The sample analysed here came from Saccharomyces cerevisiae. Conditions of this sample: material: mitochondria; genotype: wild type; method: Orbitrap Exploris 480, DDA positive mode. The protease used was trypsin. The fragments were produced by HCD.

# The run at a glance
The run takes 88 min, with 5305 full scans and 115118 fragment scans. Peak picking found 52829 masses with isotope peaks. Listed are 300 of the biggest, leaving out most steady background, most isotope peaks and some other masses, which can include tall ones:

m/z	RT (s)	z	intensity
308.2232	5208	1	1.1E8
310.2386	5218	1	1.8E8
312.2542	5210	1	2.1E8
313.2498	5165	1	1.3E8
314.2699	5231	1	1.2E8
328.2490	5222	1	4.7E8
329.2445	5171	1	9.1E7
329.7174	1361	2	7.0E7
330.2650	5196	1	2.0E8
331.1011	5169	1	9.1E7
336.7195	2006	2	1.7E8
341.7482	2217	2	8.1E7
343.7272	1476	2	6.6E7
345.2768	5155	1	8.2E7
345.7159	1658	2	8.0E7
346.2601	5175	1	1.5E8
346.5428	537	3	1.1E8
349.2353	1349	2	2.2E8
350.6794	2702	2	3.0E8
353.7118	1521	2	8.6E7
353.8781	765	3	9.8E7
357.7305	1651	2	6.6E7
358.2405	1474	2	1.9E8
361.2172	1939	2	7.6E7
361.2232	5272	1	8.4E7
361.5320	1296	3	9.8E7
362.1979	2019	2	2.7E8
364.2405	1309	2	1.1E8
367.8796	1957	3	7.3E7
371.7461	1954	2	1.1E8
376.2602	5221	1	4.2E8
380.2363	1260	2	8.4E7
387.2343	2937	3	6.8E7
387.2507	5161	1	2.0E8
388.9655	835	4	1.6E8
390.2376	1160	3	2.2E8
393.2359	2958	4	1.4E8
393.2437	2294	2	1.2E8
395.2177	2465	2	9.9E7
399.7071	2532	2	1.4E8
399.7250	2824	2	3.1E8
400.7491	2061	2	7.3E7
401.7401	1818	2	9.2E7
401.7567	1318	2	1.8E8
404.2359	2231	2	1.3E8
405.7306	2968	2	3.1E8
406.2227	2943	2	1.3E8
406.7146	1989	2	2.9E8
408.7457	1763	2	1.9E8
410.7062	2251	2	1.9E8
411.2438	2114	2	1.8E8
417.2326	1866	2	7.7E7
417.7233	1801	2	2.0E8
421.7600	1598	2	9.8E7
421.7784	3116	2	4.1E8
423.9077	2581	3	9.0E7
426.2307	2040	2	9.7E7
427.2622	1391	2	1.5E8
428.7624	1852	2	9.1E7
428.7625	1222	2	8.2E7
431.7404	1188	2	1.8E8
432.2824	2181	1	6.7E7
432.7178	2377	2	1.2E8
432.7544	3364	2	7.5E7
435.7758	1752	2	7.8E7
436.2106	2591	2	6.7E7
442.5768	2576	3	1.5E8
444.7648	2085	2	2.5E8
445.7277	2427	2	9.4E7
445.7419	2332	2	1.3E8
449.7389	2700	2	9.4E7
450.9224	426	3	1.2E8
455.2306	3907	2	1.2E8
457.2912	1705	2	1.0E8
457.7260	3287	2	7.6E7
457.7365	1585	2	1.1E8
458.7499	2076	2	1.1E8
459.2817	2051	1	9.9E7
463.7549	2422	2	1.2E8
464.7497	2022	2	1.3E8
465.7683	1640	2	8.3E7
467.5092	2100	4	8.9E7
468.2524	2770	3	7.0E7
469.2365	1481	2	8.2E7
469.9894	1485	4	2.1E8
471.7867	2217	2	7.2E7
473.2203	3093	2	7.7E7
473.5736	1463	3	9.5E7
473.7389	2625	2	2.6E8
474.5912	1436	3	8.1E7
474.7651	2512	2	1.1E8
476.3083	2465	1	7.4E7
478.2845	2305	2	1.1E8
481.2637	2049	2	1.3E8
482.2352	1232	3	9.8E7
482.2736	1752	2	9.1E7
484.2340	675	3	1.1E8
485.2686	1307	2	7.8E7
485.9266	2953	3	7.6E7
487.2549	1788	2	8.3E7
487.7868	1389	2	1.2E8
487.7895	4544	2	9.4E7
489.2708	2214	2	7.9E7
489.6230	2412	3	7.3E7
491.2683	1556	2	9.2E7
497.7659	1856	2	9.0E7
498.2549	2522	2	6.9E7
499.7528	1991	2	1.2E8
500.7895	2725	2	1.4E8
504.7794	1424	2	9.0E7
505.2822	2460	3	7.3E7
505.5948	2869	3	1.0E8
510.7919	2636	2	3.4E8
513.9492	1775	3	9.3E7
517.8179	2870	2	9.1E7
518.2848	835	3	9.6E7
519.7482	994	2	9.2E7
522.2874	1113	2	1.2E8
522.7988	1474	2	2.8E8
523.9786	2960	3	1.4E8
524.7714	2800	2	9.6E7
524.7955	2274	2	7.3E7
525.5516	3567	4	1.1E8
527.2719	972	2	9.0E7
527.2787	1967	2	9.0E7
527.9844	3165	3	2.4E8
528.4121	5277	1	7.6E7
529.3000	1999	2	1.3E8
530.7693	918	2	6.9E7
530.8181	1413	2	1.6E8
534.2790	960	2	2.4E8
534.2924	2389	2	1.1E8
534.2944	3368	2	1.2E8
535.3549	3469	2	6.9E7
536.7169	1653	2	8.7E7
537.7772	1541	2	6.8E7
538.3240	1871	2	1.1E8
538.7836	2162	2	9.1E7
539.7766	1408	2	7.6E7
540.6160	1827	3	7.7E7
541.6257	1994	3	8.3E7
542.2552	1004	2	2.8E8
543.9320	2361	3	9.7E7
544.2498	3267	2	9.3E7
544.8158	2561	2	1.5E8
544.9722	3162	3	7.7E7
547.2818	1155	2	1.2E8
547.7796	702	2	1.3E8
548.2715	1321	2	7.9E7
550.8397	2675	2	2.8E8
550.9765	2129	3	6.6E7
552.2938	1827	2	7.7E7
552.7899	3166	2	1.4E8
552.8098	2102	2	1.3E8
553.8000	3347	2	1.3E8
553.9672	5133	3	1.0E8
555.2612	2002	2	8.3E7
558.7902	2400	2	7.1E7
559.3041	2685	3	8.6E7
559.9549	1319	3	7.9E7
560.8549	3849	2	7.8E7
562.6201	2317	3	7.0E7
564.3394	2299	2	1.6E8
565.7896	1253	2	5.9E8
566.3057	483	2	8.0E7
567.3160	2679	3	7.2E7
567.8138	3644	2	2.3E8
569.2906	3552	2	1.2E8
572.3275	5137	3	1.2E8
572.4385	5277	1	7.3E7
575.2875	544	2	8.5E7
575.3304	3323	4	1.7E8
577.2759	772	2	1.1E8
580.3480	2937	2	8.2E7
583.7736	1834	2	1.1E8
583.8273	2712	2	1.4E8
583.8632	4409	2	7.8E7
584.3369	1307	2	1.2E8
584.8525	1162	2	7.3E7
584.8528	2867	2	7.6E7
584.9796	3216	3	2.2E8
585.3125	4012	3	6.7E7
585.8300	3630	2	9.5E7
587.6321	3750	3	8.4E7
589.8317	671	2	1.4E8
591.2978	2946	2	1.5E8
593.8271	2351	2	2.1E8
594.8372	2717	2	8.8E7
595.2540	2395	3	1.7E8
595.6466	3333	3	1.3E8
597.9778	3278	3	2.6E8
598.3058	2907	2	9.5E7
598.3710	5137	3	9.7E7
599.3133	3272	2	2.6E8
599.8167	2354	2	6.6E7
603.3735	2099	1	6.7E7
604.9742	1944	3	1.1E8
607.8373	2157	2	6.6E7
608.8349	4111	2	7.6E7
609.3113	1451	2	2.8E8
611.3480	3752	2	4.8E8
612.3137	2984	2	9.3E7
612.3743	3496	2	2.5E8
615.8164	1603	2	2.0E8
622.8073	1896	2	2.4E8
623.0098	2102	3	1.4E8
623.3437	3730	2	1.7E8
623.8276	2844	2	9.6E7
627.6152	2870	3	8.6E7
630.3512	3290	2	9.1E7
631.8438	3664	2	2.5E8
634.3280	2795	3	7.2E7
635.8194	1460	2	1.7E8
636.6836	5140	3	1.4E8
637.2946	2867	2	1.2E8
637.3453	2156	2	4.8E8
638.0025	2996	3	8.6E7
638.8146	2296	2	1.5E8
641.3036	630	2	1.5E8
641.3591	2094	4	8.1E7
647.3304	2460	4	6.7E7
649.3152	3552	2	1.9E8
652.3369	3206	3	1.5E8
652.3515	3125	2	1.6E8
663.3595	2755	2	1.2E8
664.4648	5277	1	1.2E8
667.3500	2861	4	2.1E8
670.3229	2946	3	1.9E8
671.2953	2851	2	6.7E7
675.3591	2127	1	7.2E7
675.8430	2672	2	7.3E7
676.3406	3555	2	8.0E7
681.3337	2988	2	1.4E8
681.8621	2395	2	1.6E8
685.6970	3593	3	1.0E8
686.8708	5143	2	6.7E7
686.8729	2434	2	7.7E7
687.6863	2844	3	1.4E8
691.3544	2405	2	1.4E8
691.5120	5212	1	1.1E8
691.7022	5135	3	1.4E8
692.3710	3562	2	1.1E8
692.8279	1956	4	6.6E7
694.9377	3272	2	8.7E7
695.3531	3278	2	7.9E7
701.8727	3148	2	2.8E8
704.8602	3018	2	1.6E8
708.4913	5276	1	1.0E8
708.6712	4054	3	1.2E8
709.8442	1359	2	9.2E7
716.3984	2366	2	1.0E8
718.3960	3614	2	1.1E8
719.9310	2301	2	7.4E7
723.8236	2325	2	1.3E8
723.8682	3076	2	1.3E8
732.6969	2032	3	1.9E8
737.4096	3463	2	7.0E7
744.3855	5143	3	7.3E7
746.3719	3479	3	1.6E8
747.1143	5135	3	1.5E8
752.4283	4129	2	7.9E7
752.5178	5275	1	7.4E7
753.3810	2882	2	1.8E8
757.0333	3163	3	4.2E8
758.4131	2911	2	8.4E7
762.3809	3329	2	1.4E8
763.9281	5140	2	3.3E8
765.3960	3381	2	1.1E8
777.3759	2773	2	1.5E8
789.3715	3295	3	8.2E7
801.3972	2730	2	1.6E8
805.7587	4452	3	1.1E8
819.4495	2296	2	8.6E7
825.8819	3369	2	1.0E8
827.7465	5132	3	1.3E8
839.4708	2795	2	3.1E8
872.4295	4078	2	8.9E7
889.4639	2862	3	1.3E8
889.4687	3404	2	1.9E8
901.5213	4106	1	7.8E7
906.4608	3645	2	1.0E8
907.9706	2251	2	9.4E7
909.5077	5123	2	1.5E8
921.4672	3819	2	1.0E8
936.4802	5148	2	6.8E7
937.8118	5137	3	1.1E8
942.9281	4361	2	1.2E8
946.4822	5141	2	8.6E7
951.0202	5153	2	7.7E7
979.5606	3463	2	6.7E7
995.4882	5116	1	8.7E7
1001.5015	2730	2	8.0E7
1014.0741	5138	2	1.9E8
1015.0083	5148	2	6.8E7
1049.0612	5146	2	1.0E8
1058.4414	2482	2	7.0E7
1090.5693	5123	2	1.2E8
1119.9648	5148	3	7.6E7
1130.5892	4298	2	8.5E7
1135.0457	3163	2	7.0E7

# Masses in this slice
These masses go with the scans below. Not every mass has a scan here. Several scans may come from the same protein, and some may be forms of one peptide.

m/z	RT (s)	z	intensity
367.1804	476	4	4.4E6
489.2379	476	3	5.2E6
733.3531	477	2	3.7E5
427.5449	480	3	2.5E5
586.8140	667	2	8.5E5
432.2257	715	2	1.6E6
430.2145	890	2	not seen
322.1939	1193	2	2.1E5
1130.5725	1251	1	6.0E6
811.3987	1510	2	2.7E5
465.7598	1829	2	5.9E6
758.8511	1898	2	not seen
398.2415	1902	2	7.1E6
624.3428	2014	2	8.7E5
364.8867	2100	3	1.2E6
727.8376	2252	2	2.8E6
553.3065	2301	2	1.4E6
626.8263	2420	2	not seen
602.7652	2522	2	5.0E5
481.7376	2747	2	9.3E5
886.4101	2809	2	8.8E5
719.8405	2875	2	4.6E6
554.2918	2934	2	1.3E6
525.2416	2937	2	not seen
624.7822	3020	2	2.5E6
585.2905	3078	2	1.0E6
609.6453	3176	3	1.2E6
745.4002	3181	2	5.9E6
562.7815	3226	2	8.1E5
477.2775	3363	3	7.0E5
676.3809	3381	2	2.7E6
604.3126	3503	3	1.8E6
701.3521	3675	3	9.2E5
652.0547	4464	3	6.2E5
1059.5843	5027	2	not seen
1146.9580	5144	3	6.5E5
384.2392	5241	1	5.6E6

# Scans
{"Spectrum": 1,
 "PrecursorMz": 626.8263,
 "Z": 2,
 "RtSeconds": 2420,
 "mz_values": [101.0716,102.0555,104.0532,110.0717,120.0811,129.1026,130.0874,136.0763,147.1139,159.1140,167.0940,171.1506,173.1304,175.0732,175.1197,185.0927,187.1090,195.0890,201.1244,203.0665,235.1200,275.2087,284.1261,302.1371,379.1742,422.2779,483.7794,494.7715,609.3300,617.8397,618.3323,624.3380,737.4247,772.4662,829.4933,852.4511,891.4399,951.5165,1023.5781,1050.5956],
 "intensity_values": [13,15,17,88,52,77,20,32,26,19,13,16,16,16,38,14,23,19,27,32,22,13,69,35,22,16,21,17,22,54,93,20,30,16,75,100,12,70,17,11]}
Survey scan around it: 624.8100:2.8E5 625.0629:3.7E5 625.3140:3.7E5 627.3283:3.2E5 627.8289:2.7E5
Peptide candidates:
  DSVVDLSDFKK 0.99
Assigned peaks:
120.0811  immonium F
129.1026  y(1)-H2O
130.0874  y(1)-NH3
147.1139  y(1)
175.0732  a(2)
203.0665  b(2)
275.2087  y(2)
284.1261  b(3)-H2O
302.1371  b(3)
422.2779  y(3)
624.3380  y(5)
737.4247  y(6)
852.4511  y(7)
951.5165  y(8)
1050.5956  y(9)

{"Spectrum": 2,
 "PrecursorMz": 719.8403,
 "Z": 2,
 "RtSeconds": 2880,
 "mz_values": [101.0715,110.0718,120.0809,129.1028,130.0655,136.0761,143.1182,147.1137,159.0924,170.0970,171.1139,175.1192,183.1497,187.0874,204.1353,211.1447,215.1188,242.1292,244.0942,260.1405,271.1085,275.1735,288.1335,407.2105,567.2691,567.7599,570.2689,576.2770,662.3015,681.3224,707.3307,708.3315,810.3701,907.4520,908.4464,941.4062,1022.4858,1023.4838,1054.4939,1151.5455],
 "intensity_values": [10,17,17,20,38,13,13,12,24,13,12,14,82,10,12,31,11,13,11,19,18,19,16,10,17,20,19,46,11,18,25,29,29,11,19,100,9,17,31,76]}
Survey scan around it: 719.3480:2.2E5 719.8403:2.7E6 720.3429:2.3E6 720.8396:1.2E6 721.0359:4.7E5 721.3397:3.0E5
Peptide candidates:
  WTPIMENYEAGK 0.99
Assigned peaks:
129.1028  y(1)-H2O
136.0761  immonium Y
147.1137  y(1)
159.0924  immonium W
183.1497  PI-CO internal
204.1353  y(2)
211.1447  PI internal
244.0942  EN internal
260.1405  a(2)
275.1735  y(3)
288.1335  b(2)
567.7599  y(10)-NH3 2+
576.2770  y(10) 2+
681.3224  y(6)
810.3701  y(7)
941.4062  y(8)
1054.4939  y(9)
1151.5455  y(10)

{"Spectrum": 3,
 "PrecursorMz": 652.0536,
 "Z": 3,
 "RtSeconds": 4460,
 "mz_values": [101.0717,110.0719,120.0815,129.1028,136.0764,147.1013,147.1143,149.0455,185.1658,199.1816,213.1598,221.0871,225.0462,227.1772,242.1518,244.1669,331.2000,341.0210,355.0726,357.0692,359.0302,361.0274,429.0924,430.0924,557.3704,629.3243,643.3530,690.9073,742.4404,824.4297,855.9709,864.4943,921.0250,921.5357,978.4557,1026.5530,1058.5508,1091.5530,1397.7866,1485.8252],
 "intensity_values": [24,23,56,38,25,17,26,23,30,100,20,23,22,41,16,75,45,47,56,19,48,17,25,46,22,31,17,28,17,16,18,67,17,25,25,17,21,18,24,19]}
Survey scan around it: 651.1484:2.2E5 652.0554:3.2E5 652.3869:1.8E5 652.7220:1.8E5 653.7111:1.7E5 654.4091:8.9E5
Peptide candidates:
  ILSFILDRNPDILLSPK 0.90
Assigned peaks:
120.0815  immonium F
129.1028  y(1)-H2O
147.1143  y(1)
199.1816  a(2)
227.1772  b(2)
244.1669  y(2)
331.2000  y(3)
557.3704  y(5)
690.9073  y(12) 2+
864.4943  y(15) 2+
1397.7866  b(12)

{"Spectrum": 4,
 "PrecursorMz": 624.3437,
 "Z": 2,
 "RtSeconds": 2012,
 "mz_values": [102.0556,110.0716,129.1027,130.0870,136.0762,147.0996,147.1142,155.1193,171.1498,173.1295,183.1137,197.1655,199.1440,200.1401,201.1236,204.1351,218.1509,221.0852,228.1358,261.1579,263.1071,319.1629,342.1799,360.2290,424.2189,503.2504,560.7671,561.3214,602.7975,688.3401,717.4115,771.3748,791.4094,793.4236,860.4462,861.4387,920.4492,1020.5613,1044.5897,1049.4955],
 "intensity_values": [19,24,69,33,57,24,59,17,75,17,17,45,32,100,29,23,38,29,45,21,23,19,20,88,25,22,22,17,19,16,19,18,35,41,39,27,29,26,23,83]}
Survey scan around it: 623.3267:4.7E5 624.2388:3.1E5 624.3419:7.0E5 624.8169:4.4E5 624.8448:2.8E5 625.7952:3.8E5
Peptide candidates:
  NINIGQAYVQK 0.65
Assigned peaks:
129.1027  y(1)-H2O
130.0870  y(1)-NH3
136.0762  immonium Y
147.1142  y(1)
200.1401  a(2)
228.1358  b(2)
342.1799  b(3)
793.4236  y(7)
1020.5613  y(9)

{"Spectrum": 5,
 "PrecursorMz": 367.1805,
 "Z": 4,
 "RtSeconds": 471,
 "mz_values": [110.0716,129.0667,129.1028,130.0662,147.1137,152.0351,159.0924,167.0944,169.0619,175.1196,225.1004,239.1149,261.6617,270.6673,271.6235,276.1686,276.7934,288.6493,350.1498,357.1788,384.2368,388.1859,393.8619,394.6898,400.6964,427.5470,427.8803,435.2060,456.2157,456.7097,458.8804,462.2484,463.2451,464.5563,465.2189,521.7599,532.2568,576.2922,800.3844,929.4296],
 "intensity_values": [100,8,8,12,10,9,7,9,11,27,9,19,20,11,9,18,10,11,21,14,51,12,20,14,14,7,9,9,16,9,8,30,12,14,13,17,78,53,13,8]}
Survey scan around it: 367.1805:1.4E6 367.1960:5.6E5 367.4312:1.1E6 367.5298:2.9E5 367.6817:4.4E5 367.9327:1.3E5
Peptide candidates:
  GQTHIESHNWTR 0.99
Assigned peaks:
110.0716  immonium H
159.0924  immonium W
169.0619  b(2)-NH3
175.1196  y(1)
225.1004  SH internal
239.1149  TH internal
276.1686  y(2)
288.6493  y(4) 2+
357.1788  y(5) 2+
393.8619  y(9) 3+
400.6964  y(6) 2+
427.5470  y(10) 3+
427.8803  y(10) 3+ isotope
456.2157  y(7)-H2O 2+
462.2484  y(3)
465.2189  y(7) 2+
521.7599  y(8) 2+
576.2922  y(4)
800.3844  y(6)
929.4296  y(7)

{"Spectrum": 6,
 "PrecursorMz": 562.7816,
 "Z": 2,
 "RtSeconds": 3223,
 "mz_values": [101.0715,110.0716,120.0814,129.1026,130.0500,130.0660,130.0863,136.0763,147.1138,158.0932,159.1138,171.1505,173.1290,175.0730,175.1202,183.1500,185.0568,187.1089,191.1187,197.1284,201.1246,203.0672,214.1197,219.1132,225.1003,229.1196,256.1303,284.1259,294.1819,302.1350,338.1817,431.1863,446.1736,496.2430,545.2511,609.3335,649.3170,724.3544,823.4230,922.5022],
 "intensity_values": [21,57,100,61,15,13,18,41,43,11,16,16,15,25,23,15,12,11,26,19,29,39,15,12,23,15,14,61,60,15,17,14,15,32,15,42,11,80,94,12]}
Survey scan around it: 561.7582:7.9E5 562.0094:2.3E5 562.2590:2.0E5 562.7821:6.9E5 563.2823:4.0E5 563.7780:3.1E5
Against scan 1, the neutral mass is about 128.09 Da lighter. The peaks in common include scan 1's b(2), b(3) and y(1). Shifted by that mass: that scan's y(3) to 294.1819 (y(2) here), y(5) to 496.2430 (y(4) here), y(6) to 609.3335 (y(5) here), y(7) to 724.3544 (y(6) here), y(8) to 823.4230 (y(7) here).
Peptide candidates:
  DSVVDLSDFK 0.99
Assigned peaks:
120.0814  immonium F
129.1026  y(1)-H2O
130.0863  y(1)-NH3
147.1138  y(1)
159.1138  SV-CO internal
173.1290  LS-CO internal
175.0730  a(2)
185.0568  b(2)-H2O
187.1089  SV internal
201.1246  LS internal
203.0672  b(2)
229.1196  DL internal
284.1259  b(3)-H2O
294.1819  y(2)
302.1350  b(3)
496.2430  y(4)
609.3335  y(5)
724.3544  y(6)
823.4230  y(7)
922.5022  y(8)

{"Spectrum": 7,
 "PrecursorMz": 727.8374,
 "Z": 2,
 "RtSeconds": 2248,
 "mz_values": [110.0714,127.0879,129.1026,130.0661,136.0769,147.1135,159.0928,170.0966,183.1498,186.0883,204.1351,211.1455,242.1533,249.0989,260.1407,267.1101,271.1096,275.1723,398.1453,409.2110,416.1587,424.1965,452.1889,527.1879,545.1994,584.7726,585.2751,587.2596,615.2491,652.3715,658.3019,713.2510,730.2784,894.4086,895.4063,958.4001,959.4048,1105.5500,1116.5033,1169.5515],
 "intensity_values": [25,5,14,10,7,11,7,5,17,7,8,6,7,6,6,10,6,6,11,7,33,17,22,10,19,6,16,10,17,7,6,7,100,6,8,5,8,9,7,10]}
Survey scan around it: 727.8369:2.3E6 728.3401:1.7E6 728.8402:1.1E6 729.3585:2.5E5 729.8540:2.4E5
Against scan 2, the neutral mass is about 15.99 Da heavier. Recurring here: that scan's y(1), y(2) and y(3).
Peptide candidates:
  WTPIM(ox)ENYEAGK 0.90
Assigned peaks:
129.1026  y(1)-H2O
136.0769  immonium Y
147.1135  y(1)
159.0928  immonium W
204.1351  y(2)
260.1407  a(2)
275.1723  y(3)
1116.5033  b(9)-CH4SO

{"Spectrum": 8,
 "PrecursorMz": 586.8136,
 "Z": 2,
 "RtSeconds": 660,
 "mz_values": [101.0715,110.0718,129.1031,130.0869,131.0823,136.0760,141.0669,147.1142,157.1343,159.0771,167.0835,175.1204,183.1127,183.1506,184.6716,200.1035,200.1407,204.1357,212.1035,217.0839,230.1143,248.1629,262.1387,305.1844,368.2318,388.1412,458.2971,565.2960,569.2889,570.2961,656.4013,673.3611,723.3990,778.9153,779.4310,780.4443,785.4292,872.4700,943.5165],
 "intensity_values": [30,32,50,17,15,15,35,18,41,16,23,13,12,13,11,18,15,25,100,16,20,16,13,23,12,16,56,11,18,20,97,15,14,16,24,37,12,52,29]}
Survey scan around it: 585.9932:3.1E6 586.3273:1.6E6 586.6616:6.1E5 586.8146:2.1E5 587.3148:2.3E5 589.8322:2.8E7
Peptide candidates:
  GTAASEPTPITK 0.99
Assigned peaks:
129.1031  y(1)-H2O
130.0869  y(1)-NH3
131.0823  a(2)
141.0669  b(2)-H2O
147.1142  y(1)
159.0771  b(2)
212.1035  b(3)-H2O
217.0839  SE internal
230.1143  b(3)
248.1629  y(2)
458.2971  y(4)
656.4013  y(6)
785.4292  y(7)
872.4700  y(8)
943.5165  y(9)

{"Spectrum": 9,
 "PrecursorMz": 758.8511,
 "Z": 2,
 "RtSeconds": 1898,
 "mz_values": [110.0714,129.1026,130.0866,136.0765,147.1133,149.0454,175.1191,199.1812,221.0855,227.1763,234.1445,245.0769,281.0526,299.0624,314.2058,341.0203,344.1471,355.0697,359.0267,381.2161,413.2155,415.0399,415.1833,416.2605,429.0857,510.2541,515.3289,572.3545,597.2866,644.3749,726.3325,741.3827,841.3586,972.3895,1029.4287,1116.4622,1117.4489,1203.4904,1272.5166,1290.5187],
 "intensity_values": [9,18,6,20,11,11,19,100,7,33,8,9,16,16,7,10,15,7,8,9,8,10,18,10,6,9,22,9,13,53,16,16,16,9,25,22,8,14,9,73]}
Peptide candidates:
  IISSSGMDESEFSK 0.99
Assigned peaks:
129.1026  y(1)-H2O
130.0866  y(1)-NH3
147.1133  y(1)
199.1812  a(2)
227.1763  b(2)
234.1445  y(2)
245.0769  DE internal
314.2058  b(3)
381.2161  y(3)
510.2541  y(4)
597.2866  y(5)
726.3325  y(6)
841.3586  y(7)
972.3895  y(8)
1029.4287  y(9)
1116.4622  y(10)
1203.4904  y(11)
1272.5166  y(12)-H2O
1290.5187  y(12)

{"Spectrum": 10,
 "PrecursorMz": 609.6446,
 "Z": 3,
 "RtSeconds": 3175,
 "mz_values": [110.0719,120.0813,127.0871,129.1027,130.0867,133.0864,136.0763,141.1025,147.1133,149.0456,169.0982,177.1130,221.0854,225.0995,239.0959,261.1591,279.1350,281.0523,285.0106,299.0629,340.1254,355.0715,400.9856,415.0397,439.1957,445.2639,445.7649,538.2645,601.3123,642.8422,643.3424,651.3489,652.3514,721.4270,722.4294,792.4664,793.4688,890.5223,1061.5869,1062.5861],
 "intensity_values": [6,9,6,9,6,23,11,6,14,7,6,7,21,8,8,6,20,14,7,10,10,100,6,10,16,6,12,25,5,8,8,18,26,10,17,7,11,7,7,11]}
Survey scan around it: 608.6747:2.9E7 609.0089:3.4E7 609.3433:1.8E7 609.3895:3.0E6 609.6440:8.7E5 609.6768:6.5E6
Peptide candidates:
  TALHDLHVSLGGTM(ox)VPY 0.70
Assigned peaks:
110.0719  immonium H
136.0763  immonium Y
279.1350  y(2)
538.2645  b(5)
601.3123  b(12) 2+
642.8422  b(13)-H2O 2+
643.3424  b(13)-H2O 2+ isotope
651.3489  b(6)

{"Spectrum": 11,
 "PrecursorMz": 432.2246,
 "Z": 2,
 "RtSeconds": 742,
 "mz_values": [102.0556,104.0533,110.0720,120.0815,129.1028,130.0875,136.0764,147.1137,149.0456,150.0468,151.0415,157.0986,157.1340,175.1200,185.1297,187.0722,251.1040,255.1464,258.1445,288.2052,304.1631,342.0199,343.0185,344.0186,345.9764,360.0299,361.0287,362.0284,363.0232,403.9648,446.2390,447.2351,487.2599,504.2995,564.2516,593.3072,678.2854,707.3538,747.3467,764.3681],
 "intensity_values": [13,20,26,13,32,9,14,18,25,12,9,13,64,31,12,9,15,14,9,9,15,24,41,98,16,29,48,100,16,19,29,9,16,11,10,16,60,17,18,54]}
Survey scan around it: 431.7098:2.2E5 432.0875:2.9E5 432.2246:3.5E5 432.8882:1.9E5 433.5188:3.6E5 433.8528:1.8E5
Peptide candidates:
  VGNFSSPR 0.99
Assigned peaks:
120.0815  immonium F
129.1028  a(2)
157.0986  b(2)
175.1200  y(1)
255.1464  y(2)-NH3
446.2390  y(4)
593.3072  y(5)
707.3538  y(6)
747.3467  y(7)-NH3
764.3681  y(7)

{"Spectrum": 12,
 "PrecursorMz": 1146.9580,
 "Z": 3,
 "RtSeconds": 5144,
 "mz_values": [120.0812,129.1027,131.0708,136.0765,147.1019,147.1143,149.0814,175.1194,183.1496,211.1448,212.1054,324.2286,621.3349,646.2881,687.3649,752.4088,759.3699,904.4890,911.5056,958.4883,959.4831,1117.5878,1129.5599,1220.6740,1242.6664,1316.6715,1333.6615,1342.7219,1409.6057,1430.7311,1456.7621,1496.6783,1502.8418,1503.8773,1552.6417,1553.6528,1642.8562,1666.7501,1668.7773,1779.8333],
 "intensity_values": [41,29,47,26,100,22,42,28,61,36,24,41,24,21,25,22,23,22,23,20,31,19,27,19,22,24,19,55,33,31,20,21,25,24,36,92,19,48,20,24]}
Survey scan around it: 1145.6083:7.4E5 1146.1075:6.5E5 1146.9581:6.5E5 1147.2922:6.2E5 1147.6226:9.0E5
Peptide candidates:
  VTPTDFNALPVGSGTLSVLLNPQGGVVDDTIITK 0.60
Assigned peaks:
120.0812  immonium F
129.1027  y(1)-H2O
147.1143  y(1)
904.4890  y(8)
959.4831  b(9)
1117.5878  y(11)
1342.7219  y(13)
1456.7621  y(14)

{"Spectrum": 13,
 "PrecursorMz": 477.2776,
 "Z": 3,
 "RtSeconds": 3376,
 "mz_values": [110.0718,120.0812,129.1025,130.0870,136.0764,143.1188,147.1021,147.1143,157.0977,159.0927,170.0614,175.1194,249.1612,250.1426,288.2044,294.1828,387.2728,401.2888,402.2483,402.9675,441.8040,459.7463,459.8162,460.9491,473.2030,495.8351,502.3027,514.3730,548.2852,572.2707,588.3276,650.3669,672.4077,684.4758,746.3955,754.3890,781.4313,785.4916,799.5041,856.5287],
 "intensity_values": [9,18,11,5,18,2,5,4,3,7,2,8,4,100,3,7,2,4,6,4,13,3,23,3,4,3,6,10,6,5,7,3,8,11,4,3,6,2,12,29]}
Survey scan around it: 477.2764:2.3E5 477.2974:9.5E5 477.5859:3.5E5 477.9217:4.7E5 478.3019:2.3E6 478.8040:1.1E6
Peptide candidates:
  KTGNFPLGIDVLR 0.90
Assigned peaks:
120.0812  immonium F
175.1194  y(1)
288.2044  y(2)
387.2728  y(3)
502.3027  y(4)
548.2852  b(5)
672.4077  y(6)
785.4916  y(7)

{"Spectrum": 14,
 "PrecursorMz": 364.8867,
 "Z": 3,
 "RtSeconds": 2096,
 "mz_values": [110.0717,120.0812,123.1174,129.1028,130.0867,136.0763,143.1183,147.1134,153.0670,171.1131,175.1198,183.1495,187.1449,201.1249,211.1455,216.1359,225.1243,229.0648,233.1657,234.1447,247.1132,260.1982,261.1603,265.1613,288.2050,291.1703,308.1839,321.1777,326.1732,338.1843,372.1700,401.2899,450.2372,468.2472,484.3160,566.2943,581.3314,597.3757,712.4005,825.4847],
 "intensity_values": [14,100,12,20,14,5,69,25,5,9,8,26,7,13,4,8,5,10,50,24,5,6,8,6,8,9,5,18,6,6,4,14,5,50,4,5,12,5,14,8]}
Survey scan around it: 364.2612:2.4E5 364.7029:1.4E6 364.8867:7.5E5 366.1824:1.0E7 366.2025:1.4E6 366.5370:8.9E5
Peptide candidates:
  GIPIDVHTLK 0.99
Assigned peaks:
110.0717  immonium H
129.1028  y(1)-H2O
130.0867  y(1)-NH3
143.1183  a(2)
147.1134  y(1)
171.1131  b(2)
260.1982  y(2)
308.1839  y(8) 3+
326.1732  PID internal
338.1843  VHT internal
597.3757  y(5)
712.4005  y(6)
825.4847  y(7)

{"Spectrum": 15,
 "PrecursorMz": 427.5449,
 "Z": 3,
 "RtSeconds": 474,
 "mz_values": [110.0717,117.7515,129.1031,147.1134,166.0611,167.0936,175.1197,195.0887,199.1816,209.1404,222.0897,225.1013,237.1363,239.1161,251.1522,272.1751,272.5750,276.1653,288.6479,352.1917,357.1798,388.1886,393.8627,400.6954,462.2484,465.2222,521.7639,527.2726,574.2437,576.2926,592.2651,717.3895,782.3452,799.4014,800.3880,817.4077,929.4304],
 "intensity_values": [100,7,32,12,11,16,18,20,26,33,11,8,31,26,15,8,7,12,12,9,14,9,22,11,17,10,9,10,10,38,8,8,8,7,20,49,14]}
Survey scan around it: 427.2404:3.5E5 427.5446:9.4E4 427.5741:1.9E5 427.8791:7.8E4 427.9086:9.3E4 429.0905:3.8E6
Relative to scan 5, the neutral mass is about 185.08 Da lighter. Recurring here: that scan's y(4) 2+, y(5) 2+, y(6), y(6) 2+, y(7), y(7) 2+, y(8) 2+ and y(9) 3+.
Peptide candidates:
  THIESHNWTR 0.99
Assigned peaks:
110.0717  immonium H
175.1197  y(1)
225.1013  SH internal
239.1161  b(2)
251.1522  HI internal
276.1653  y(2)
288.6479  y(4) 2+
357.1798  y(5) 2+
393.8627  y(9) 3+
400.6954  y(6) 2+
462.2484  y(3)
465.2222  y(7) 2+
521.7639  y(8) 2+
576.2926  y(4)
800.3880  y(6)
929.4304  y(7)

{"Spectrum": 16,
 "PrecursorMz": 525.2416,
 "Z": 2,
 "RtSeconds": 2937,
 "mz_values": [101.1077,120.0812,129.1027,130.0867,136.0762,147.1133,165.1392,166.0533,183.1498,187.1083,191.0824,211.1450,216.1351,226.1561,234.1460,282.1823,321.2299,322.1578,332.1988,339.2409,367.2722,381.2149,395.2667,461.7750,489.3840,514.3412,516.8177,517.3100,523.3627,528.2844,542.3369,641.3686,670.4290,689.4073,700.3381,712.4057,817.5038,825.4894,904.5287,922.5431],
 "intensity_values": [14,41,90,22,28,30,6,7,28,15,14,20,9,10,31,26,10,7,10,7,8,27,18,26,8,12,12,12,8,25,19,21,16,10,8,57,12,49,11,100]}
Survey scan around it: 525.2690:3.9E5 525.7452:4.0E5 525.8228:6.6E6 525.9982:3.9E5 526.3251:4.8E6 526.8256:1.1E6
Peptide candidates:
  YWFN(deam)GYAK 0.40
Assigned peaks:
101.1077  immonium K
120.0812  immonium F
129.1027  y(1)-H2O
130.0867  y(1)-NH3
136.0762  immonium Y
147.1133  y(1)
322.1578  a(2)
381.2149  y(3)
700.3381  y(6)

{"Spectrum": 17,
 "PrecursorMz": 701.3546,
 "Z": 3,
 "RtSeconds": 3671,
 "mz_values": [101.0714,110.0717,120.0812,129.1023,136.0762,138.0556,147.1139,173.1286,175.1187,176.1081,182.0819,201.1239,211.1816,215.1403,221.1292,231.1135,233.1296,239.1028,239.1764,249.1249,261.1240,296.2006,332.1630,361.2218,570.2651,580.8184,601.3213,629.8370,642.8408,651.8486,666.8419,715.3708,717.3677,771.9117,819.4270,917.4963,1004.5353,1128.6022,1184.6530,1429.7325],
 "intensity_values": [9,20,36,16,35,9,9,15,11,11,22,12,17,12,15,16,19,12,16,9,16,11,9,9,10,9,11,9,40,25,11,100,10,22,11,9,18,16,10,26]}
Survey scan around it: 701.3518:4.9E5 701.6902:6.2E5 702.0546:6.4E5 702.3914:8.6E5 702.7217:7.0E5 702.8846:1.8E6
Peptide candidates:
  TALHDLHVSLGGTMVPYAGY 0.90
Assigned peaks:
110.0717  immonium H
136.0762  immonium Y
182.0819  y(1)
239.1028  y(2)
332.1630  TMV internal
570.2651  y(5)
601.3213  b(12) 2+
642.8408  b(13)-H2O 2+
651.8486  b(13) 2+
717.3677  b(14) 2+

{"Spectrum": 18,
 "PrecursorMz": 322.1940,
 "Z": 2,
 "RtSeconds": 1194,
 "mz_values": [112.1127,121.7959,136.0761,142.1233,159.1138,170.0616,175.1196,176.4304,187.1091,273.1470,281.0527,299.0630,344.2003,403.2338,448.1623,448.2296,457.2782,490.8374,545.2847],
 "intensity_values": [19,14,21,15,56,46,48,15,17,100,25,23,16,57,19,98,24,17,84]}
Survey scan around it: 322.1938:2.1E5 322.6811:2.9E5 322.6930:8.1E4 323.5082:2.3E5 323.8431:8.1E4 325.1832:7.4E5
Peptide candidates: unassigned

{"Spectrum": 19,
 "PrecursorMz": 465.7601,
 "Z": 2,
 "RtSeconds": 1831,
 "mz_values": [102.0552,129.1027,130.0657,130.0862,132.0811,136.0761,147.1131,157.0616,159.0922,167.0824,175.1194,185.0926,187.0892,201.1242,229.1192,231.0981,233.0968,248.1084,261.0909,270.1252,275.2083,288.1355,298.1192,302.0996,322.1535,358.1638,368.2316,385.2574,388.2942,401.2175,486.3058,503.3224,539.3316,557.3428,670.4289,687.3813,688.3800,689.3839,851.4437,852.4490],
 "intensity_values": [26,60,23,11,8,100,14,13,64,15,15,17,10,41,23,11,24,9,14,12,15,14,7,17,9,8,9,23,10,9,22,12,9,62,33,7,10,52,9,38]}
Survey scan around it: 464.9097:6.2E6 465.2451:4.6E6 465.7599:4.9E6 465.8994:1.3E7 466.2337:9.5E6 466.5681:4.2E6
Peptide candidates:
  EMIATPIR 0.99
Assigned peaks:
102.0552  a(1)
175.1194  y(1)
233.0968  a(2)
261.0909  b(2)
368.2316  y(3)-NH3
385.2574  y(3)
486.3058  y(4)
539.3316  y(5)-H2O
557.3428  y(5)
670.4289  y(6)
Probable co-eluting peptide: VEEWYGEDLKK (3+), giving y(1) 147.1131, b(2) 229.1192, y(2) 275.2083, b(3) 358.1638, y(3) 388.2942, y(4) 503.3224, y(6) 689.3839, y(7) 852.4490

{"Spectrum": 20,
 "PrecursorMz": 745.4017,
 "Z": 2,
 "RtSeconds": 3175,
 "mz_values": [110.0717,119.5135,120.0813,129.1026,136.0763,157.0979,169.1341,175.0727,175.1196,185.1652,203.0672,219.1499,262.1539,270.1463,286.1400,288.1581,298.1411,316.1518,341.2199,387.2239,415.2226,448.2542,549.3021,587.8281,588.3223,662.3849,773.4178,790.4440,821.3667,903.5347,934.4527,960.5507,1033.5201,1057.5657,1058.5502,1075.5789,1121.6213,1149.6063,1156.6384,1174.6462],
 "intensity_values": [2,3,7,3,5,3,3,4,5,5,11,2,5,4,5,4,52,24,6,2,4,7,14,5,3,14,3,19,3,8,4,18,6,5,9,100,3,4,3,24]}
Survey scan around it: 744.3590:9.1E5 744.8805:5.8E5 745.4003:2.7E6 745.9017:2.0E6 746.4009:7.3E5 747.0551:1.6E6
Peptide candidates:
  DSLVN(deam)GLQLTSVSR 0.99
Assigned peaks:
175.0727  a(2)
175.1196  y(1)
203.0672  b(2)
262.1539  y(2)
286.1400  N(deam)GL internal
288.1581  a(3)
298.1411  b(3)-H2O
316.1518  b(3)
387.2239  a(4)
415.2226  b(4)
448.2542  y(4)
549.3021  y(5)
587.8281  y(11) 2+
662.3849  y(6)
773.4178  y(7)-NH3
790.4440  y(7)
903.5347  y(8)
960.5507  y(9)
1057.5657  y(10)-H2O
1058.5502  y(10)-NH3
1075.5789  y(10)
1156.6384  y(11)-H2O
1174.6462  y(11)

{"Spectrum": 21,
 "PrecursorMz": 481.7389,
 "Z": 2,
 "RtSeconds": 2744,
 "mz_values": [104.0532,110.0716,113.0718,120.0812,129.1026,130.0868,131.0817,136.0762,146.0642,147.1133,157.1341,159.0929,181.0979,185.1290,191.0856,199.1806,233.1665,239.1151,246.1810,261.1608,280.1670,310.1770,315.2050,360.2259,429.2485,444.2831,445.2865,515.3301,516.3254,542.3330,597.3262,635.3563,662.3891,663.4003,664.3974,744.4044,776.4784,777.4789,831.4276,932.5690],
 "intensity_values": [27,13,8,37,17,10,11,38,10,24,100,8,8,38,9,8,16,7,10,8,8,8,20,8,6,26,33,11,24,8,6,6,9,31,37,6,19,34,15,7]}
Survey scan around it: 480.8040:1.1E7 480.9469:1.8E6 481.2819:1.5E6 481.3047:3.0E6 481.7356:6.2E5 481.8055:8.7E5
Peptide candidates:
  MSFSSLYK 0.99
Assigned peaks:
104.0532  immonium M
120.0812  immonium F
129.1026  y(1)-H2O
130.0868  y(1)-NH3
136.0762  immonium Y
147.1133  y(1)
191.0856  a(2)
310.1770  y(2)
597.3262  y(5)
831.4276  y(7)

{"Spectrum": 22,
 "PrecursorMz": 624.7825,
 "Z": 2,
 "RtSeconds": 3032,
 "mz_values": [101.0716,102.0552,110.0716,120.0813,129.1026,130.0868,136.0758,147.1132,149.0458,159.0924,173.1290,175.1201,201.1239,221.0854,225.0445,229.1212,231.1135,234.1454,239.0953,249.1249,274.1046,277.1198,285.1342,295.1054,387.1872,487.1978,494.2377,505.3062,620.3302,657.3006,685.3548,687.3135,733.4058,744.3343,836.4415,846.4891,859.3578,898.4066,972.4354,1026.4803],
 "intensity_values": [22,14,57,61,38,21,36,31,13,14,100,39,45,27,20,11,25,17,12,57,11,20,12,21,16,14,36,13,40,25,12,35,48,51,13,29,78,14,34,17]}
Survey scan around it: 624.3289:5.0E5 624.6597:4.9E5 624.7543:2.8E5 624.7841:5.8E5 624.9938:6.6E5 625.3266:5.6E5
Peptide candidates:
  EFIDSYGFDR 0.99
Assigned peaks:
102.0552  a(1)
120.0813  immonium F
136.0758  immonium Y
175.1201  y(1)
249.1249  a(2)
277.1198  b(2)
494.2377  y(4)
657.3006  y(5)
744.3343  y(6)
859.3578  y(7)
972.4354  y(8)

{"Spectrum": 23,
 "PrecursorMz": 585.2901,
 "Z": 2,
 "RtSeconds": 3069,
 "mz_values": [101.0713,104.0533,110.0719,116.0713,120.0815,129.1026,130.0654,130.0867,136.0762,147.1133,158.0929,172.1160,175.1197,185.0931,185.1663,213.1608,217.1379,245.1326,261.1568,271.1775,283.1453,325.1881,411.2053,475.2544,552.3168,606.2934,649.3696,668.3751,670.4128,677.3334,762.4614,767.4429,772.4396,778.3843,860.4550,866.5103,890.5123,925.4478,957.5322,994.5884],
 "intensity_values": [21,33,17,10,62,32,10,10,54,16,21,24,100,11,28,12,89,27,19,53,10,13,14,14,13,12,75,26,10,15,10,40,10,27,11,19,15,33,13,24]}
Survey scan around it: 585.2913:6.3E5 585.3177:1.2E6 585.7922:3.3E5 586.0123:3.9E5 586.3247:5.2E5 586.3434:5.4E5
Peptide candidates:
  MLFTAMDVNK 0.99
Assigned peaks:
104.0533  immonium M
120.0815  immonium F
129.1026  y(1)-H2O
130.0867  y(1)-NH3
147.1133  y(1)
217.1379  a(2)
245.1326  b(2)
261.1568  y(2)
475.2544  y(4)
606.2934  y(5)
677.3334  y(6)
778.3843  y(7)
925.4478  y(8)

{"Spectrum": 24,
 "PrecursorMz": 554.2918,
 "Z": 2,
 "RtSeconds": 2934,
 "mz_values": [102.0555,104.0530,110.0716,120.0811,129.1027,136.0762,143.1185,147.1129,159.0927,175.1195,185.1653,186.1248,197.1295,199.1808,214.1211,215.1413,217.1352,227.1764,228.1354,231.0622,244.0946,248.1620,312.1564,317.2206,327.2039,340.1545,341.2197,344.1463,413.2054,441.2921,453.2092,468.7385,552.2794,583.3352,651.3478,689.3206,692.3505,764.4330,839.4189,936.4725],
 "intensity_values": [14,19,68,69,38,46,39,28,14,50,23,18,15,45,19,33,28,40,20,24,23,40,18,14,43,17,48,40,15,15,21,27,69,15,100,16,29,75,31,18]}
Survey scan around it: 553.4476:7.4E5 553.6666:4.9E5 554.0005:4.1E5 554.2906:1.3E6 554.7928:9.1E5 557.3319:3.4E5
Peptide candidates:
  DDILVVYDR 0.99
Assigned peaks:
136.0762  immonium Y
175.1195  y(1)
231.0622  b(2)
344.1463  b(3)
453.2092  y(3)
552.2794  y(4)
651.3478  y(5)
764.4330  y(6)

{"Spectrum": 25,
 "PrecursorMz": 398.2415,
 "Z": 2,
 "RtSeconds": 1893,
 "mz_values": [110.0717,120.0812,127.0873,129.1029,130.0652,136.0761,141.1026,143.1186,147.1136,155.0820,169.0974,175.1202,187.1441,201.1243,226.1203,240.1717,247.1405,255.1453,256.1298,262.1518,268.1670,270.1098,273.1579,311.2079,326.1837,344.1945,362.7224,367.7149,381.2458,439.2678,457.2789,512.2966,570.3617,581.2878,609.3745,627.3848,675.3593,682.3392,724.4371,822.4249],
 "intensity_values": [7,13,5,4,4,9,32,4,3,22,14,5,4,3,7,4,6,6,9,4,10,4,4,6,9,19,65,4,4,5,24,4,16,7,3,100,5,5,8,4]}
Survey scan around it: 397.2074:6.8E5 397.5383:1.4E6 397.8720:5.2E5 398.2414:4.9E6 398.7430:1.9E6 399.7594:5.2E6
Peptide candidates:
  LGPAVNPK 0.90
Assigned peaks:
129.1029  y(1)-H2O
143.1186  a(2)
147.1136  y(1)
240.1717  a(3)
268.1670  b(3)
439.2678  y(4)-H2O
457.2789  y(4)

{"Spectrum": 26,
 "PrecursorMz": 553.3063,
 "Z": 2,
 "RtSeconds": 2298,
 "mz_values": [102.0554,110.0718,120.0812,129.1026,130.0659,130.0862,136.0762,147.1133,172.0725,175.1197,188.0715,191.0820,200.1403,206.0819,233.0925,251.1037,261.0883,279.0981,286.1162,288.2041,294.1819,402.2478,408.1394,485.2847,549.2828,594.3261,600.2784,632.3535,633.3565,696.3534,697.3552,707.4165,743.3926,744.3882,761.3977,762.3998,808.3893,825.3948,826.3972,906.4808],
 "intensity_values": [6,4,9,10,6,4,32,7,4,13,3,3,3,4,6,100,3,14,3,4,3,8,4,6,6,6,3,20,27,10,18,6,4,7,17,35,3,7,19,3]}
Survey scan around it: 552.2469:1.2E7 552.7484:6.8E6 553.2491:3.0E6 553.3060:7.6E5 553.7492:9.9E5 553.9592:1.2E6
Peptide candidates:
  GNNLLFQTAK 0.90
Assigned peaks:
120.0812  immonium F
129.1026  y(1)-H2O
130.0862  y(1)-NH3
147.1133  y(1)
172.0725  b(2)
200.1403  y(2)-H2O
286.1162  b(3)
594.3261  y(5)
707.4165  y(6)
Probable co-eluting peptide: DYEFM(ox)NIR (2+), giving y(1) 175.1197, b(2) 279.0981, y(2) 288.2041, y(3) 402.2478, b(3) 408.1394, y(4) 549.2828, y(5) 696.3534, y(6) 825.3948

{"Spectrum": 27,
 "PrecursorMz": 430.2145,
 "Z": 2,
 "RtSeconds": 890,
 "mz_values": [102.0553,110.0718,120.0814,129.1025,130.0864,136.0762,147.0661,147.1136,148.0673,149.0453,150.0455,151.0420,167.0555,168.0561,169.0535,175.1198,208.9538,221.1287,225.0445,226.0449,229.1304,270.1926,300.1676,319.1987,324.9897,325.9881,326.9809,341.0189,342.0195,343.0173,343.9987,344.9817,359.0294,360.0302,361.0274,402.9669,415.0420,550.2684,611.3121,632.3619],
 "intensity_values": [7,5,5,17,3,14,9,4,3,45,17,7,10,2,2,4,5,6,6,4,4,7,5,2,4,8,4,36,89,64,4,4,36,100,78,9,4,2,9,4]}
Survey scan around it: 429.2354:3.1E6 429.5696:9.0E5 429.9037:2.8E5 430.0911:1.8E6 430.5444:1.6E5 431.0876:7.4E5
Peptide candidates:
  TFYETAK 0.45
Assigned peaks:
102.0553  immonium E
120.0814  immonium F
129.1025  y(1)-H2O
130.0864  y(1)-NH3
136.0762  immonium Y
147.1136  y(1)
221.1287  a(2)
319.1987  y(3)
611.3121  y(5)

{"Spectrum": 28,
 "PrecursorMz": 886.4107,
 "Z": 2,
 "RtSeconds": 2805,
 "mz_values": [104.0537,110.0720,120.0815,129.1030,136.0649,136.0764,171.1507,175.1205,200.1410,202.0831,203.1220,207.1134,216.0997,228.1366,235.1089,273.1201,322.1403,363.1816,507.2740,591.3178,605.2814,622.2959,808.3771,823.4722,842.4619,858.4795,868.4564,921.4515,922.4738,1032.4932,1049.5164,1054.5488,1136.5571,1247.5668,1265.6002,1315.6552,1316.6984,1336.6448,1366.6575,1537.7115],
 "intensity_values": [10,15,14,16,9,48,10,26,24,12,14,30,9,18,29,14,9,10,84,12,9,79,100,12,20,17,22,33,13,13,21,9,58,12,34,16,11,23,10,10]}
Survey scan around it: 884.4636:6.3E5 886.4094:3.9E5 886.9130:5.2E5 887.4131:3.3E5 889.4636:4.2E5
Peptide candidates:
  YASNAESQIWN(deam)GFQR 0.99
Assigned peaks:
120.0815  immonium F
136.0764  immonium Y
175.1205  y(1)
202.0831  SN internal
207.1134  a(2)
216.0997  SQ internal
235.1089  b(2)
273.1201  ASN internal
322.1403  b(3)
507.2740  y(4)
605.2814  y(5)-NH3
622.2959  y(5)
808.3771  y(6)
921.4515  y(7)
1032.4932  y(8)-NH3
1049.5164  y(8)
1136.5571  y(9)
1247.5668  y(10)-H2O
1265.6002  y(10)
1336.6448  y(11)
1537.7115  y(13)

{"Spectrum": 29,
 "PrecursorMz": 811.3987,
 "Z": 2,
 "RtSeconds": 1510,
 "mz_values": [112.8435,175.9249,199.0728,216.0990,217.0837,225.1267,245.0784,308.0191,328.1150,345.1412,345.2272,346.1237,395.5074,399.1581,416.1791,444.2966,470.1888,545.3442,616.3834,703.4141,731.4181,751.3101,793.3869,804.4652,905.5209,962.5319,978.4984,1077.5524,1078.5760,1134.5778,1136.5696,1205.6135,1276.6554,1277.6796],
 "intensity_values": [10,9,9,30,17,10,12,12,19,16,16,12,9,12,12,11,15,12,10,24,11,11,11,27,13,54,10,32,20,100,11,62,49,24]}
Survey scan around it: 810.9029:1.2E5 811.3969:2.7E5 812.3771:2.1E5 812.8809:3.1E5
Peptide candidates:
  DTENM(ox)KNQKLQEK 0.30
Assigned peaks:
199.0728  b(2)-H2O
217.0837  b(2)
328.1150  b(3)-H2O
346.1237  b(3)
1276.6554  y(10)

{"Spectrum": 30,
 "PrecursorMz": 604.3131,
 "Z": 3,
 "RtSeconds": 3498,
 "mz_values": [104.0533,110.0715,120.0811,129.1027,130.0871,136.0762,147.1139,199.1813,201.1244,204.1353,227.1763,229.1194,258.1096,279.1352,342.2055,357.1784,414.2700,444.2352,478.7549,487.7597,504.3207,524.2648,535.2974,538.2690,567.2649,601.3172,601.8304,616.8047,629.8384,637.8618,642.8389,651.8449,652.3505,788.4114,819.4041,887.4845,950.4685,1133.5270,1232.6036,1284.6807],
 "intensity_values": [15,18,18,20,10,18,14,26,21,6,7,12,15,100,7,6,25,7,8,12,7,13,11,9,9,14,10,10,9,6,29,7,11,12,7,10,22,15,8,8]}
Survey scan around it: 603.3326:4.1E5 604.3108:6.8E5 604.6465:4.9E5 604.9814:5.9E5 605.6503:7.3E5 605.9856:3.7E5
Against scan 17, the neutral mass is about 291.12 Da lighter. Shared peaks include scan 17's b(12) 2+ and b(13) 2+. Moved by the same mass: that scan's y(5) to 279.1352 (y(2) here).
Peptide candidates:
  TALHDLHVSLGGTMVPY 0.90
Assigned peaks:
104.0533  immonium M
110.0715  immonium H
136.0762  immonium Y
201.1244  SL internal
229.1194  DL internal
279.1352  y(2)
444.2352  b(8) 2+
478.7549  b(9)-H2O 2+
487.7597  b(9) 2+
535.2974  b(10)-H2O 2+
538.2690  b(5)
601.3172  b(12) 2+
642.8389  b(13)-H2O 2+
651.8449  b(13) 2+
652.3505  b(13) 2+ isotope
788.4114  b(7)
819.4041  y(8)-H2O
887.4845  b(8)
1284.6807  b(13)-H2O

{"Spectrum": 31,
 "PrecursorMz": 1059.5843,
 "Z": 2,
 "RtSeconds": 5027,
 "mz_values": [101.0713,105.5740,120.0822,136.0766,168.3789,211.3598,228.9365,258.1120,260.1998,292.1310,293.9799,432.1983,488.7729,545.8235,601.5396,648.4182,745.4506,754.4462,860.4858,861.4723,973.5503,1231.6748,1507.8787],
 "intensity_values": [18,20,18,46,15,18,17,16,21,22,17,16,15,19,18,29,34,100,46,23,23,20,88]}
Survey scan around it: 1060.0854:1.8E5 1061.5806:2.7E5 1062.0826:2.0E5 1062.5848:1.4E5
Peptide candidates:
  GAYFATPPVQLIN(deam)SLDVALK 0.90
Assigned peaks:
101.0713  a(2)
120.0822  immonium F
136.0766  immonium Y
260.1998  y(2)
292.1310  b(3)
745.4506  y(7)
754.4462  y(14) 2+
860.4858  y(8)
973.5503  y(9)
1507.8787  y(14)

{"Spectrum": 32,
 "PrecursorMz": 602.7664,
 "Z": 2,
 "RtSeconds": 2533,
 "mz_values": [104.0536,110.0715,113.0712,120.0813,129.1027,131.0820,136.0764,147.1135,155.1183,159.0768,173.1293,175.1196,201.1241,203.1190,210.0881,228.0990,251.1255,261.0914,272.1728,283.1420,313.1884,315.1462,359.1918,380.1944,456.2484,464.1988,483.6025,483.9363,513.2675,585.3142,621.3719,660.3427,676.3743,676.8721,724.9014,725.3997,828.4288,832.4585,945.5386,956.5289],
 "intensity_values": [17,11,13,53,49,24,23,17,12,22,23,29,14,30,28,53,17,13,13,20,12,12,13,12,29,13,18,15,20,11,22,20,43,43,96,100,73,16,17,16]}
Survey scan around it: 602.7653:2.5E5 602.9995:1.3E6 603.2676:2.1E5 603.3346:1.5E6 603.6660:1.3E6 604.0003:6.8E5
Peptide candidates:
  FMDYALN(deam)DSK 0.30
Assigned peaks:
104.0536  immonium M
120.0813  immonium F
129.1027  y(1)-H2O
136.0764  immonium Y
147.1135  y(1)
251.1255  a(2)
464.1988  y(4)

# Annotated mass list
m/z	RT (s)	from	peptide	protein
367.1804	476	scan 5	GQTHIESHNWTR	GCV1
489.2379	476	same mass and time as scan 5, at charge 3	GQTHIESHNWTR	GCV1
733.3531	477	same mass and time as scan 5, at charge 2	GQTHIESHNWTR	GCV1
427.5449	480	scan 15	THIESHNWTR	GCV1
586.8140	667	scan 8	GTAASEPTPITK	ATP15
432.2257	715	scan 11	VGNFSSPR	TUM1
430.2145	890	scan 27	TFYETAK (only a guess)	YCP4, if the peptide is right
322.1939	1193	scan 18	unassigned	-
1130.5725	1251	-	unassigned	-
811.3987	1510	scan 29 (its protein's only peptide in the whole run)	DTENM(ox)KNQKLQEK (only a guess)	YGR130C, if the peptide is right (rests on one peptide)
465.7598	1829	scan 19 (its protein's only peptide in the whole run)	EMIATPIR	YMR31 (rests on one peptide)
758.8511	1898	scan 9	IISSSGMDESEFSK	AEP2
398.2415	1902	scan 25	LGPAVNPK	YLR460C
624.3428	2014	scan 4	NINIGQAYVQK (uncertain)	GCV1, if the peptide is right
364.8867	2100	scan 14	GIPIDVHTLK	AEP2
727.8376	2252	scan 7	WTPIM(ox)ENYEAGK	AGX1
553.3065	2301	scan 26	GNNLLFQTAK	SAL1
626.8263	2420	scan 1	DSVVDLSDFKK	SAL1
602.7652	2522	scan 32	FMDYALN(deam)DSK (only a guess)	AGX1, if the peptide is right
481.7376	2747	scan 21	MSFSSLYK	QCR9
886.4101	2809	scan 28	YASNAESQIWN(deam)GFQR	SAL1
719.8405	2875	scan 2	WTPIMENYEAGK	AGX1
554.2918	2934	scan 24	DDILVVYDR	TUM1
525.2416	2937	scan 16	YWFN(deam)GYAK (only a guess)	GCV1, if the peptide is right
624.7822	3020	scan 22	EFIDSYGFDR	AEP2
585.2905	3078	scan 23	MLFTAMDVNK	SAL1
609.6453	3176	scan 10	TALHDLHVSLGGTM(ox)VPY (uncertain)	GCV1, if the peptide is right
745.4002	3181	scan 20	DSLVN(deam)GLQLTSVSR	AGX1
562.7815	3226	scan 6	DSVVDLSDFK	SAL1
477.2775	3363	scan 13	KTGNFPLGIDVLR	AEP2
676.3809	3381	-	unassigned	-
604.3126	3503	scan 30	TALHDLHVSLGGTMVPY	GCV1
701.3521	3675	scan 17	TALHDLHVSLGGTMVPYAGY	GCV1
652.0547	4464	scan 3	ILSFILDRNPDILLSPK	AEP2
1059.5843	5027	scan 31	GAYFATPPVQLIN(deam)SLDVALK	AGX1
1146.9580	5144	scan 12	VTPTDFNALPVGSGTLSVLLNPQGGVVDDTIITK (uncertain)	GCV1, if the peptide is right
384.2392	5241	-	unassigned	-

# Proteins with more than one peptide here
- Scans 1, 6, 23, 26 and 28: 5 peptides of Truncated non-functional calcium-binding mitochondrial carrier SAL1-1 (SAL1, D6W196). These scans cover residues 56-91 and 386-395 of its 494 residues.
- Scans 2, 7, 20 and 31: 3 peptides of Alanine--glyoxylate aminotransferase 1 (AGX1, P43567). These scans cover residues 241-272 and 295-308 of its 385 residues. Scan 32 may belong here too.
- Scans 3, 9, 13, 14 and 22: 5 peptides of ATPase expression protein 2, mitochondrial (AEP2, P22136). These scans cover residues 94-103, 105-118, 222-238, 463-475 and 518-527 of its 580 residues.
- Scans 5, 15, 17 and 30: 4 peptides of Aminomethyltransferase, mitochondrial (GCV1, P48015). These scans cover residues 19-38 and 46-57 of its 400 residues. Scans 4, 10, 12 and 16 may belong here too.
- Scans 11 and 24: 2 peptides of Thiosulfate sulfurtransferase TUM1 (TUM1, Q08686). These scans cover residues 90-106 of its 304 residues.